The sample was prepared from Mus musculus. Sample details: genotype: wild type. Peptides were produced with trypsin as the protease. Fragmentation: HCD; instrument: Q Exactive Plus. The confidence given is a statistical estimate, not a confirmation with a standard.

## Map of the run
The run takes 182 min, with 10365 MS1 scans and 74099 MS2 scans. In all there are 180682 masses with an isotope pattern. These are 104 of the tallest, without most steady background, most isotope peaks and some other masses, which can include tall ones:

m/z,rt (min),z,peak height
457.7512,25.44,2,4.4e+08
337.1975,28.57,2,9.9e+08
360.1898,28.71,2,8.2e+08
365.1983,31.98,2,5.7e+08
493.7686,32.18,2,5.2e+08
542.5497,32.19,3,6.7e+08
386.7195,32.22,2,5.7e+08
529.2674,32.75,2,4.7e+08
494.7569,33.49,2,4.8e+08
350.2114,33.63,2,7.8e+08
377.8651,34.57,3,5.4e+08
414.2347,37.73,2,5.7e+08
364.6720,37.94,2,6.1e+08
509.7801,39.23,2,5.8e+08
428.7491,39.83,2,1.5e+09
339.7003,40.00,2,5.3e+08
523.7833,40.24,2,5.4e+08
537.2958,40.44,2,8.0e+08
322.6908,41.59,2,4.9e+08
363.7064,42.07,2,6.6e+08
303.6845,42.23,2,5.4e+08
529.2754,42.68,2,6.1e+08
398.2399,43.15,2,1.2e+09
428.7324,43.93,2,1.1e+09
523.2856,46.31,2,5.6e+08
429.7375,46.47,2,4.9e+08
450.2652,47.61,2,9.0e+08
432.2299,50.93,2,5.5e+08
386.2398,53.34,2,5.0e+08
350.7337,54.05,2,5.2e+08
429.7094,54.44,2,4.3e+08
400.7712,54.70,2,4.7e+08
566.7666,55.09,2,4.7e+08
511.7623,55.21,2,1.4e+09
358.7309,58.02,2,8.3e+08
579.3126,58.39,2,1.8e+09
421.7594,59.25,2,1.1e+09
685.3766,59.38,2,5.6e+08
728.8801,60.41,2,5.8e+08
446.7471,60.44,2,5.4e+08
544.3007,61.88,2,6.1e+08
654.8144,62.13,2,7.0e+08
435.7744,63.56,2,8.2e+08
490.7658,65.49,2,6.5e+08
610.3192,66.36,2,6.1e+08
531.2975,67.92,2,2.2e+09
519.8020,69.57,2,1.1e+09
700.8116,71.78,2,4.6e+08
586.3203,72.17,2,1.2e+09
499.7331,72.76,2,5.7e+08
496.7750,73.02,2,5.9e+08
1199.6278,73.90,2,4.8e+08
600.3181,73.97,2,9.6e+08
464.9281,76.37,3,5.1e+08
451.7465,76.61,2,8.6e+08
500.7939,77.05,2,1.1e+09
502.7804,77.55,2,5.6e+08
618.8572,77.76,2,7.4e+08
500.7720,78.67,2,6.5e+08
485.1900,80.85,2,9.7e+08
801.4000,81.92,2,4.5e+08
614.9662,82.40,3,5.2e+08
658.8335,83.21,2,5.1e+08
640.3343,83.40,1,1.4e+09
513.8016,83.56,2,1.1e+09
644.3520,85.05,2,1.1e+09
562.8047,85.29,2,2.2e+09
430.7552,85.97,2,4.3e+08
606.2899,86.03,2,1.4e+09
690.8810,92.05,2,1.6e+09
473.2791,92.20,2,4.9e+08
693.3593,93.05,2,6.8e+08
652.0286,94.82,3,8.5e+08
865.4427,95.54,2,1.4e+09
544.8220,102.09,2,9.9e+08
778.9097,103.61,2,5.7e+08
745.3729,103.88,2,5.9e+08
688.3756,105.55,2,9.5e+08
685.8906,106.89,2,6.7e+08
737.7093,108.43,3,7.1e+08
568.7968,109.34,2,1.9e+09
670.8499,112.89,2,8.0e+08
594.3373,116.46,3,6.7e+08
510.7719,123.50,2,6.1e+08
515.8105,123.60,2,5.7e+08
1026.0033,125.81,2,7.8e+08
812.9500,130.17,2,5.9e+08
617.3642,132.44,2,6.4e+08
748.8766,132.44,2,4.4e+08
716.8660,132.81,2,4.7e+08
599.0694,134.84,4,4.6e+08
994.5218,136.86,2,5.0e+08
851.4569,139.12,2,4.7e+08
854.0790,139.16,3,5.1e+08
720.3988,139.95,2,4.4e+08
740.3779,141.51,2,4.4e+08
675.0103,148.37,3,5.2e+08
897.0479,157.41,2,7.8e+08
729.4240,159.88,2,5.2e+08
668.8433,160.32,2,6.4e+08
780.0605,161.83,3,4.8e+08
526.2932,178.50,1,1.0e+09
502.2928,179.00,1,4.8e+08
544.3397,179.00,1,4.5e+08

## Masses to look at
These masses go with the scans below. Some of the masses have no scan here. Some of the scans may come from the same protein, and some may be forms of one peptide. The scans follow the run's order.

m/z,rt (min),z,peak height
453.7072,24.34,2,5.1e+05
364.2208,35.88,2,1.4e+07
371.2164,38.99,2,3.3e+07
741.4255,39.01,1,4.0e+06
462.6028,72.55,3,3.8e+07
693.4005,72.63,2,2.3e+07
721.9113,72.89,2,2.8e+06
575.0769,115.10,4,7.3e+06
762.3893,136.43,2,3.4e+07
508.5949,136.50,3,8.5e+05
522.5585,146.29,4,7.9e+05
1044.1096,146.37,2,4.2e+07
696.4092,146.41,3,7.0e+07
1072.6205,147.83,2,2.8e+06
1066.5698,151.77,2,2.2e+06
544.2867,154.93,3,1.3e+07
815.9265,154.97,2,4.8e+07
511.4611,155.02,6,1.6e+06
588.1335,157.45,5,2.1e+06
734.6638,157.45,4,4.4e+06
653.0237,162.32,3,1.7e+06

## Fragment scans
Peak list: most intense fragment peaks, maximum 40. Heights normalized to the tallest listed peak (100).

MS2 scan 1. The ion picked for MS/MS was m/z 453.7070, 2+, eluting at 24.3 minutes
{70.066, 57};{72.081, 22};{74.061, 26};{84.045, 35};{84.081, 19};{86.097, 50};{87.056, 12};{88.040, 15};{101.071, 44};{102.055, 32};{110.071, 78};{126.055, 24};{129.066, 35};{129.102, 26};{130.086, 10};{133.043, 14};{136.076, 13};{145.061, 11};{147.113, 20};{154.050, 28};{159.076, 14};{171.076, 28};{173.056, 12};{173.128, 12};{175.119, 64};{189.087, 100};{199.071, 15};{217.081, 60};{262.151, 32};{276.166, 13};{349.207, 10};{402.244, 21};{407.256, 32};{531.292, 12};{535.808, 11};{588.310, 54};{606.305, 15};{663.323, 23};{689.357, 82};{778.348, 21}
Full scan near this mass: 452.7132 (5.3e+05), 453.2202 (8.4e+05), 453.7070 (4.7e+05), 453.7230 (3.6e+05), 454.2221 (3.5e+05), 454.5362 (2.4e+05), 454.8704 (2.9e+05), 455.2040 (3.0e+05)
Top candidate: GADGGC[Carbamidomethyl]ITR
ID confidence: 99%
Fragment assignments:
- imm(T), 74.061
- imm(L/I), 86.097
- imm(D), 88.040
- a2, 101.071
- b2, 129.066
- imm(C(cam)), 133.043
- y1, 175.119
- y2, 276.166
- y5, 606.305
- y6, 663.323
- y7, 778.348

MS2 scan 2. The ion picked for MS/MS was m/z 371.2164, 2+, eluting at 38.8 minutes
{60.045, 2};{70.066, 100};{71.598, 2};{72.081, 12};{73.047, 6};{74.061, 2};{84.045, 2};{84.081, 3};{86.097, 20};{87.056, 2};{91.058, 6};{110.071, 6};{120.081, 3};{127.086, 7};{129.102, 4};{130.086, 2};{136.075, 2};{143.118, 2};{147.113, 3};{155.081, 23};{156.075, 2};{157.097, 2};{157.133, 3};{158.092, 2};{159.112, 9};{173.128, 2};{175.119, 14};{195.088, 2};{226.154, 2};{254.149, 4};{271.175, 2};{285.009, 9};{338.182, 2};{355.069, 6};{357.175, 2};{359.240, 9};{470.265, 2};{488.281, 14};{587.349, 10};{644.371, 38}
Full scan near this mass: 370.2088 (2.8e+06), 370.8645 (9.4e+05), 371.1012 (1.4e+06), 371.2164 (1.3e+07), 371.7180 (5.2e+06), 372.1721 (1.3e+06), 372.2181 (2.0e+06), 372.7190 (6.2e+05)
Top candidate: PGVEAIR
ID confidence: 98%
Fragment assignments:
- imm(P), 70.066
- imm(V), 72.081
- imm(E-H2O), 84.045
- imm(L/I), 86.097
- a2, 127.086
- internal GV-CO, 129.102
- b2, 155.081
- internal GV, 157.097
- y1-NH3, 158.092
- y1, 175.119
- a3, 226.154
- b3, 254.149
- y2-NH3, 271.175
- internal GVEA, 357.175
- y3, 359.240
- y4, 488.281
- y5, 587.349
- y6, 644.371

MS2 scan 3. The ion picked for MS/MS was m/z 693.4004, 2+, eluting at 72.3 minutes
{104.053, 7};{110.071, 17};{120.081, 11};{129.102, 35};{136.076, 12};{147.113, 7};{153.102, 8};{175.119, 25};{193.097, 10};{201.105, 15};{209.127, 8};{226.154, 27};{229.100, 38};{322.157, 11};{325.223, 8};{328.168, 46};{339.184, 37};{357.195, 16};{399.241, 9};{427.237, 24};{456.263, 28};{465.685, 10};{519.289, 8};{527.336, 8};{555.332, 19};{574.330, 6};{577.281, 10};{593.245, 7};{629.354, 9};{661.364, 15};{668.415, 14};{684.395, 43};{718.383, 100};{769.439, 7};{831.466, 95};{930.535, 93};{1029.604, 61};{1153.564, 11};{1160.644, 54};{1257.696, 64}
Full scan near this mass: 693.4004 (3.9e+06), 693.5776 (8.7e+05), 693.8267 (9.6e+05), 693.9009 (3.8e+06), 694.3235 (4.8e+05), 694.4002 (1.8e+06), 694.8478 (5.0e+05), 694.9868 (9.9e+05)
Top candidate: KPMVVLGSSALQR
ID confidence: 99%
Fragment assignments:
- imm(M), 104.053
- y1, 175.119
- internal PM-CO, 201.105
- b2-NH3, 209.127
- b2, 226.154
- internal PM, 229.100
- internal PMV, 328.168
- b3-H2O, 339.184
- b3, 357.195
- internal PMVV, 427.237
- b4, 456.263
- a5, 527.336
- b5, 555.332
- y5, 574.330
- y12^2, 629.354
- y6, 661.364
- b6, 668.415
- precursor-H2O^2, 684.395
- y7, 718.383
- y8, 831.466
- y9, 930.535
- y10, 1029.604
- y11, 1160.644
- y12, 1257.696

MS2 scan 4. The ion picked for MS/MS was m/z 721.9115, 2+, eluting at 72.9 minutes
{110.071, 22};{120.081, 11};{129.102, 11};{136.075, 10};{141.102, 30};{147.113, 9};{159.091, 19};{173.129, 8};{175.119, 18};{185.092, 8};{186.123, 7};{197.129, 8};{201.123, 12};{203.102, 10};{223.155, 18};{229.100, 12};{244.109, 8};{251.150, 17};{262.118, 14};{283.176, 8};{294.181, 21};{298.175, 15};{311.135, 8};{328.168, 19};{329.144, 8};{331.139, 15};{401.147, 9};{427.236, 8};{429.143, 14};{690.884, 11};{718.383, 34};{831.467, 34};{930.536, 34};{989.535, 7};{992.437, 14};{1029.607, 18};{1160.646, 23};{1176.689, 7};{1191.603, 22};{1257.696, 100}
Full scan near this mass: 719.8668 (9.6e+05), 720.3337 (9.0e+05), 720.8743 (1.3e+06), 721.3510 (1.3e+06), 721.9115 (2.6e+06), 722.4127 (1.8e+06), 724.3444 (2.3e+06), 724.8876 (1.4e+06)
Top candidate: [Carbamidomethyl]-KPMVVLGSSALQR
ID confidence: 50%
Not ruled out: K[Carbamidomethyl]PMVVLGSSALQR, 40%
The peaks do not settle the modification site.
Fragment assignments (best match):
- y1, 175.119
- b1, 186.123
- internal PM, 229.100
- b2, 283.176
- internal PMV, 328.168
- internal PMVV, 427.236
- y7, 718.383
- y8, 831.467
- y9, 930.536
- y10, 1029.607
- y11, 1160.646
- y12, 1257.696

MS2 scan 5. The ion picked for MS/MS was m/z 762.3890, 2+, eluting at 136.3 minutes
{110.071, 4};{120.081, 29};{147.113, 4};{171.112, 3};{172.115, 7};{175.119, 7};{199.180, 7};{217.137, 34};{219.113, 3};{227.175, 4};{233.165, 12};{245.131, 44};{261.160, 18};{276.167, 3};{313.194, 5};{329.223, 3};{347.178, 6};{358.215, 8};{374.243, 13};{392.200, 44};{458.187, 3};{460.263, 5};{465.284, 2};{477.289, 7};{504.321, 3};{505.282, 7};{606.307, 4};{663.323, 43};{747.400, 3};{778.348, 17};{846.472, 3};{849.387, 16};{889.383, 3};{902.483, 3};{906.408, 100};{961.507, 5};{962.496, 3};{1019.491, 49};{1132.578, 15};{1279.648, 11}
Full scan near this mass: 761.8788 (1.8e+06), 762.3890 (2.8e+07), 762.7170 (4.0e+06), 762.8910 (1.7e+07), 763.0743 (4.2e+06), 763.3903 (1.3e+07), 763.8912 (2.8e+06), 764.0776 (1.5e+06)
Relative to scan 1, the neutral mass is about 617.36 Da heavier. Recurring here: scan 1's y1, y2, y5, y6 and y7.
Top candidate: MLFLLGADGGC[Carbamidomethyl]ITR
ID confidence: 99%
Fragment assignments:
- imm(F), 120.081
- internal LG, 171.112
- y1, 175.119
- internal LL-CO, 199.180
- a2, 217.137
- internal LL, 227.175
- internal LF-CO, 233.165
- b2, 245.131
- internal LF, 261.160
- y2, 276.167
- internal LFL, 374.243
- b3, 392.200
- a4, 477.289
- b4, 505.282
- y5, 606.307
- y6, 663.323
- y7, 778.348
- y8, 849.387
- y9-NH3, 889.383
- y9, 906.408
- y10, 1019.491
- y11, 1132.578
- y12, 1279.648

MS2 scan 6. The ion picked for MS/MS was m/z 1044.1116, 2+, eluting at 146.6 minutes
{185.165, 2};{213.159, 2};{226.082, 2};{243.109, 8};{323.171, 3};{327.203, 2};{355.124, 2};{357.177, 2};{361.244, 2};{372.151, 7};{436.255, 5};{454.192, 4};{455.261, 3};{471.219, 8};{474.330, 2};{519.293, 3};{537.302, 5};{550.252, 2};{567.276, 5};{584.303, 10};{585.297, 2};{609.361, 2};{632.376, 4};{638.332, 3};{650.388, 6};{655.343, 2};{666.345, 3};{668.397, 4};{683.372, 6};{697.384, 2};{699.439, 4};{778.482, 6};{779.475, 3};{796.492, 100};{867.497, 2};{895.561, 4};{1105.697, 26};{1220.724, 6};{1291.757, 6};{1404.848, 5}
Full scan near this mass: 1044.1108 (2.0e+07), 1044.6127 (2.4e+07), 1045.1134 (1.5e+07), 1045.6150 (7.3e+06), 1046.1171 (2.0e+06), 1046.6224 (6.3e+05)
Top candidate: LVNQEVLADPLVPPQLTIK
ID confidence: 99%
Fragment assignments:
- a2, 185.165
- b2, 213.159
- internal NQ, 243.109
- internal PPQ, 323.171
- b3, 327.203
- internal QEV, 357.177
- y3, 361.244
- internal NQE, 372.151
- internal PPQL, 436.255
- b4, 455.261
- internal VNQE, 471.219
- y4, 474.330
- internal PPQLT, 537.302
- b5-NH3, 567.276
- b5, 584.303
- internal PLVPPQ, 632.376
- internal PPQLTI, 650.388
- b6-NH3, 666.345
- b6, 683.372
- y6, 699.439
- y7-H2O, 778.482
- y7, 796.492
- b8, 867.497
- y8, 895.561
- y10, 1105.697
- y11, 1220.724
- y12, 1291.757
- y13, 1404.848

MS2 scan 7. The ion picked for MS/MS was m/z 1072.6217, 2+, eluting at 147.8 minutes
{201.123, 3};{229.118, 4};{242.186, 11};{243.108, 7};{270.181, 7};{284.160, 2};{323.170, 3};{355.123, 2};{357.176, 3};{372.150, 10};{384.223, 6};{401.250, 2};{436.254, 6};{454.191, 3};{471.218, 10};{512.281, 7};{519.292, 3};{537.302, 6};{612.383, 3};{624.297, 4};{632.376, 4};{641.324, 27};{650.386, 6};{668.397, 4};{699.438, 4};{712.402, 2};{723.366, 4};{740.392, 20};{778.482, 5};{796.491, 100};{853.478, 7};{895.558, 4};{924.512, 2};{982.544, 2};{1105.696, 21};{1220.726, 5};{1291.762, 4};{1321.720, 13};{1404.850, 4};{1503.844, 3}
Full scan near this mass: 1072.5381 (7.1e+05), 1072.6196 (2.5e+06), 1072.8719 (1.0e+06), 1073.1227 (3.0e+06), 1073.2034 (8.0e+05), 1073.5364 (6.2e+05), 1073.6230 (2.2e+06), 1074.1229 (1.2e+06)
Compared with scan 6, this peptide measures about 57.02 Da heavier. Recurring here: scan 6's y6, y7, y8, y10, y11, y12 and y13. Moved by the same mass: that scan's b2 to 270.181, b3 to 384.223, b4 to 512.281, b5 to 641.324, b6 to 740.392.
Top candidate: [Carbamidomethyl]-LVNQEVLADPLVPPQLTIK
ID confidence: 70%
Not ruled out: none of these, 30%
Fragment assignments:
- internal EV-CO, 201.123
- internal EV, 229.118
- a2, 242.186
- internal NQ, 243.108
- b2, 270.181
- internal PPQ, 323.170
- internal QEV, 357.176
- internal NQE, 372.150
- b3, 384.223
- internal PPQL, 436.254
- internal VNQE, 471.218
- b4, 512.281
- internal PPQLT, 537.302
- b5-NH3, 624.297
- internal PLVPPQ, 632.376
- b5, 641.324
- internal PPQLTI, 650.386
- y6, 699.438
- a6, 712.402
- b6-NH3, 723.366
- b6, 740.392
- y7-H2O, 778.482
- y7, 796.491
- b7, 853.478
- y8, 895.558
- b8, 924.512
- y10, 1105.696
- y11, 1220.726
- y12, 1291.762
- y13, 1404.850

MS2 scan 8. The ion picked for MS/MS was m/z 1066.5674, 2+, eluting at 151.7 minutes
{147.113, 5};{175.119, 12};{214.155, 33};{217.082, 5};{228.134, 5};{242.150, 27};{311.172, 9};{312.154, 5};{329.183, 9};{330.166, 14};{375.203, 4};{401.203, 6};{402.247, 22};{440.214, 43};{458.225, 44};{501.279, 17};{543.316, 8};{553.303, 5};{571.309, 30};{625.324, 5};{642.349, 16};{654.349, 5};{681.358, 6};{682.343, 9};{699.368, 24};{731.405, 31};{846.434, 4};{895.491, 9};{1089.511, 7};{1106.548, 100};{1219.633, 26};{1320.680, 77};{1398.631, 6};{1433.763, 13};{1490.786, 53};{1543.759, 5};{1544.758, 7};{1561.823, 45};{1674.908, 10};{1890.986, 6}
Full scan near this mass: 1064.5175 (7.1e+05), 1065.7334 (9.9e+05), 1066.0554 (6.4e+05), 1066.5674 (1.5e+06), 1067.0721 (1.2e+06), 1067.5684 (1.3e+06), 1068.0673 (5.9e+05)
Top candidate: [Carbamidomethyl]-ALSEIAGITLPYDTLDQVR
ID confidence: 60%
Not ruled out: none of these, 40%
Fragment assignments:
- y1, 175.119
- a2, 214.155
- internal SE, 217.082
- internal QV, 228.134
- b2, 242.150
- b3-H2O, 311.172
- internal LSE-H2O, 312.154
- b3, 329.183
- internal LSE, 330.166
- internal SEIA, 401.203
- y3, 402.247
- b4-H2O, 440.214
- b4, 458.225
- a5, 543.316
- b5-H2O, 553.303
- b5, 571.309
- b6, 642.349
- b7-H2O, 681.358
- b7, 699.368
- y6, 731.405
- y7, 846.434
- b9-H2O, 895.491
- y9, 1106.548
- y10, 1219.633
- y11, 1320.680
- y12, 1433.763
- y13, 1490.786
- y14, 1561.823
- y15, 1674.908
- y17, 1890.986

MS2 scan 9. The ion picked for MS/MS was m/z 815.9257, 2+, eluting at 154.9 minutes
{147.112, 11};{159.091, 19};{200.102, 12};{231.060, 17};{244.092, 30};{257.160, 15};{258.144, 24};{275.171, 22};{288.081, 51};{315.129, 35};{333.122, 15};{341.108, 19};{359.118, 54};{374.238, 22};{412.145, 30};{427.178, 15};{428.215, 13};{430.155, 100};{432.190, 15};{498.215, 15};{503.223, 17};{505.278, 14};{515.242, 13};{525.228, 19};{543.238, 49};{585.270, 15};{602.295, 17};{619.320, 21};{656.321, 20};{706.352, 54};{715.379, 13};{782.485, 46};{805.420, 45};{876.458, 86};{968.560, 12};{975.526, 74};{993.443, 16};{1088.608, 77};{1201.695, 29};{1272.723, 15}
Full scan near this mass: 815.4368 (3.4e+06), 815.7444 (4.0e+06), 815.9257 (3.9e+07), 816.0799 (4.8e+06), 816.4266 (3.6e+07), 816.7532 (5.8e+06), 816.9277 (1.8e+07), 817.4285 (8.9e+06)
Top candidate: DDGAAILVAVSNMVQK
ID confidence: 99%
Fragment assignments:
- y1, 147.112
- internal GAA, 200.102
- b2, 231.060
- internal DGA, 244.092
- y2-H2O, 257.160
- y2-NH3, 258.144
- y2, 275.171
- b3, 288.081
- internal DGAA, 315.129
- internal SNM, 333.122
- b4-H2O, 341.108
- b4, 359.118
- y3, 374.238
- b5-H2O, 412.145
- b5, 430.155
- internal VSNM, 432.190
- y4, 505.278
- a6, 515.242
- b6-H2O, 525.228
- b6, 543.238
- y5-NH3, 602.295
- y5, 619.320
- b7, 656.321
- y6, 706.352
- y7, 805.420
- y8, 876.458
- y9, 975.526
- y10, 1088.608
- y11, 1201.695
- y12, 1272.723

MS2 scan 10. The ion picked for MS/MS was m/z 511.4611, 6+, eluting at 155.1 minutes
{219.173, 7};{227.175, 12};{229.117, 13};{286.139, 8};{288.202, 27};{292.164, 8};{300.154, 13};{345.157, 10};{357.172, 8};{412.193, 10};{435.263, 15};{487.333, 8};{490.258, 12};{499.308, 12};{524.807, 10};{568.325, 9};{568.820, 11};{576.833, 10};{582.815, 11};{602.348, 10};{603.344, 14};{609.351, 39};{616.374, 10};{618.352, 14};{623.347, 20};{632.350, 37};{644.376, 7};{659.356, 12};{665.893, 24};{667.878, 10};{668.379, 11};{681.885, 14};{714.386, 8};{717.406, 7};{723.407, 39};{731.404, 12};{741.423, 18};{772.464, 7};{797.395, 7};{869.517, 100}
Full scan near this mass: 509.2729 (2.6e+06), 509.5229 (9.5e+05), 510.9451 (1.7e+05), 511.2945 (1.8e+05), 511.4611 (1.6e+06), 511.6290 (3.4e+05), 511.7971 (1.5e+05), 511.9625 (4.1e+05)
Top candidate: VMNILHRIASQVAALDLGYKPGVEAIRK at M+1
ID confidence: 99%
Fragment assignments:
- internal IL, 227.175
- internal LD, 229.117
- internal DLG, 286.139
- internal YK, 292.164
- internal ALD, 300.154
- b3, 345.157
- y8^2, 435.263
- y4, 487.333
- y9^2, 499.308
- b9^2, 524.807
- b10^2, 568.325
- y11^2, 609.351
- y5, 616.374
- b11-H2O^2, 623.347
- b11^2, 632.350
- y12^2, 665.893
- b12^2, 681.885
- b13^2, 717.406
- y13^2, 723.407
- y7, 772.464
- y8, 869.517

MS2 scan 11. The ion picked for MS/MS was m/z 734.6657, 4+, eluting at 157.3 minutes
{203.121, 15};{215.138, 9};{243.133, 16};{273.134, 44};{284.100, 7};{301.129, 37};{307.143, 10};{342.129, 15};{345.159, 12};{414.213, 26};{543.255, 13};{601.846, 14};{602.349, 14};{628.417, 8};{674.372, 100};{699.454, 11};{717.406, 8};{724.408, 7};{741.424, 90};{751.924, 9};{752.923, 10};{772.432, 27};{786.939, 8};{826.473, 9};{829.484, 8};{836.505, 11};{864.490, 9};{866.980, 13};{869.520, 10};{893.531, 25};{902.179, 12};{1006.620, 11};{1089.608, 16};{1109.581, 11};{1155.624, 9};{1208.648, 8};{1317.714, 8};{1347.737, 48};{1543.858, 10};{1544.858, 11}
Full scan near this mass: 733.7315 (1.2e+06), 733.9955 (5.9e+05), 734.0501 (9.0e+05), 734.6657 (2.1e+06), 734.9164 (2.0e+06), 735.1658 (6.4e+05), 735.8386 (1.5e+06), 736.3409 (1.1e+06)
Top candidate: VMNILHRIASQVAALDLGYKPGVEAIR at M+1
ID confidence: 90%
Fragment assignments:
- a2, 203.121
- b3, 345.159
- y11^2, 601.846
- y11^2+i, 602.349
- b13^2, 717.406
- y7, 741.424
- b14^2, 752.923
- y15^2, 786.939
- y23^3, 826.473
- b7, 864.490
- b16^2, 866.980
- y8, 869.520
- y25^3, 902.179
- y10, 1089.608
- y12, 1317.714

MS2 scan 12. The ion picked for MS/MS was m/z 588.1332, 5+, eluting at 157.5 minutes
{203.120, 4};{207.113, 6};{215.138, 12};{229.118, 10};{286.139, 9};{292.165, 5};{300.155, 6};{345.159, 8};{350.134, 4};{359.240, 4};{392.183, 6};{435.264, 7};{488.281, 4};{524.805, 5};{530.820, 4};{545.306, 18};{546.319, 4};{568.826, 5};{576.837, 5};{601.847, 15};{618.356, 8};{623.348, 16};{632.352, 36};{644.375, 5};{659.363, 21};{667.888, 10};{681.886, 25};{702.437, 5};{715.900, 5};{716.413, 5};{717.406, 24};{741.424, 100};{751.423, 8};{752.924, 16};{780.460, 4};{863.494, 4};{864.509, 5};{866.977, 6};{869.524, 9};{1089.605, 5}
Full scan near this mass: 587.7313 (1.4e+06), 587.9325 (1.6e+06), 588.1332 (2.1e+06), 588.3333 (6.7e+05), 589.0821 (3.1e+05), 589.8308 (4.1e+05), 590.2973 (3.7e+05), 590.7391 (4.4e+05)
Top candidate: VMNILHRIASQVAALDLGYKPGVEAIR at M+2
ID confidence: 99%
Fragment assignments:
- a2, 203.120
- internal LD, 229.118
- internal DLG, 286.139
- internal YK, 292.165
- internal ALD, 300.155
- b3, 345.159
- y3, 359.240
- y8^2, 435.264
- y4, 488.281
- b9^2, 524.805
- y10^2, 545.306
- y11^2, 601.847
- b11-H2O^2, 623.348
- b11^2, 632.352
- y6, 644.375
- y12^2, 659.363
- b12^2, 681.886
- y13^2, 715.900
- b13^2, 717.406
- y7, 741.424
- y14^2, 751.423
- b14^2, 752.924
- b16^2, 866.977
- y8, 869.524
- y10, 1089.605

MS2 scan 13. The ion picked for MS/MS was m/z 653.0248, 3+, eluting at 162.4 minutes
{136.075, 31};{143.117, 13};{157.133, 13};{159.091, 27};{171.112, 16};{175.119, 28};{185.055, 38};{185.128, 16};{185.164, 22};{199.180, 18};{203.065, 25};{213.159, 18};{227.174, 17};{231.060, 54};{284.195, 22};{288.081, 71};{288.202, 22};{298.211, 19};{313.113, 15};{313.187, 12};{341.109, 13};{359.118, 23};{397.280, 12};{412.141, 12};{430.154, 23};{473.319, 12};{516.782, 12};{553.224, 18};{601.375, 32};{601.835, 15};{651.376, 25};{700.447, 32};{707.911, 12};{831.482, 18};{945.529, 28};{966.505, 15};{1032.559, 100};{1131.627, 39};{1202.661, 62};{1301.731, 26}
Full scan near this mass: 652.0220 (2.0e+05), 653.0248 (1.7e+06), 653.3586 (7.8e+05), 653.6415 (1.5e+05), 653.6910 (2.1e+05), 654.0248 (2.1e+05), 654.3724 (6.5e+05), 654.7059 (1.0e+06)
Against scan 9, this peptide measures about 326.22 Da heavier. Shared peaks include scan 9's b2, b3, b4 and b5. Shifted by that mass: scan 9's y1 to 473.319 (y3 here), y2 to 601.375 (y4 here), y3 to 700.447 (y5 here), y4 to 831.482 (y6 here), y5 to 945.529 (y7 here).
Top candidate: DDGAAILVAVSNMVQK[Carbamidomethyl]IR
ID confidence: 90%
Fragment assignments:
- internal VA-CO, 143.117
- internal AI-CO, 157.133
- internal VA, 171.112
- y1, 175.119
- internal AI, 185.128
- internal LV-CO, 185.164
- internal IL-CO, 199.180
- a2, 203.065
- internal LV, 213.159
- internal IL, 227.174
- b2, 231.060
- internal LVA, 284.195
- b3, 288.081
- y2, 288.202
- internal AIL, 298.211
- internal GAAI, 313.187
- b4-H2O, 341.109
- b4, 359.118
- internal AILV, 397.280
- b5-H2O, 412.141
- b5, 430.154
- y3, 473.319
- y8^2, 516.782
- y4, 601.375
- y10^2, 601.835
- y5, 700.447
- y12^2, 707.911
- y6, 831.482
- y7, 945.529
- y8, 1032.559
- y9, 1131.627
- y10, 1202.661
- y11, 1301.731

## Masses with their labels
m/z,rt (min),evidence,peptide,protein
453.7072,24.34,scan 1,GADGGC[Carbamidomethyl]ITR,Ndufs1
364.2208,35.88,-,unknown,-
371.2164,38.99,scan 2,PGVEAIR,Ndufs1
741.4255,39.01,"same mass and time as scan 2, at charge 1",PGVEAIR,Ndufs1
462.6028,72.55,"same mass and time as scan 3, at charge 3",KPMVVLGSSALQR,Ndufs1
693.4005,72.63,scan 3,KPMVVLGSSALQR,Ndufs1
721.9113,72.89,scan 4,[Carbamidomethyl]-KPMVVLGSSALQR (site uncertain),Ndufs1
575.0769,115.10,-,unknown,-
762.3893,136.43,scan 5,MLFLLGADGGC[Carbamidomethyl]ITR,Ndufs1
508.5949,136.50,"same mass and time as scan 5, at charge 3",MLFLLGADGGC[Carbamidomethyl]ITR,Ndufs1
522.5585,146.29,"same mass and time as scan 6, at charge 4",LVNQEVLADPLVPPQLTIK,Ndufs1
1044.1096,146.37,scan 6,LVNQEVLADPLVPPQLTIK,Ndufs1
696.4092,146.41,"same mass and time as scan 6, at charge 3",LVNQEVLADPLVPPQLTIK,Ndufs1
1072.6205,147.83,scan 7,[Carbamidomethyl]-LVNQEVLADPLVPPQLTIK (uncertain),"Ndufs1, if the peptide is right"
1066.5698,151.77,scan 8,[Carbamidomethyl]-ALSEIAGITLPYDTLDQVR (uncertain),"Ndufs1, if the peptide is right"
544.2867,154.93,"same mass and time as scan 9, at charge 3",DDGAAILVAVSNMVQK,Ndufs1
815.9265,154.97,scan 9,DDGAAILVAVSNMVQK,Ndufs1
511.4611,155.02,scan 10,VMNILHRIASQVAALDLGYKPGVEAIRK at M+1,Ndufs1
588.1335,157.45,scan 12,VMNILHRIASQVAALDLGYKPGVEAIR at M+2,Ndufs1
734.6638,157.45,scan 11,VMNILHRIASQVAALDLGYKPGVEAIR at M+1,Ndufs1
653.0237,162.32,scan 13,DDGAAILVAVSNMVQK[Carbamidomethyl]IR,Ndufs1

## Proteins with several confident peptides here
- Scans 1, 2, 3, 4, 5, 6, 9, 10, 11, 12 and 13: 9 peptides of NADH-ubiquinone oxidoreductase 75 kDa subunit, mitochondrial (Ndufs1, Q91VD9). These scans cover residues 471-501, 512-539, 544-557 and 674-692 of its 727 residues. Scans 7 and 8 may belong here too.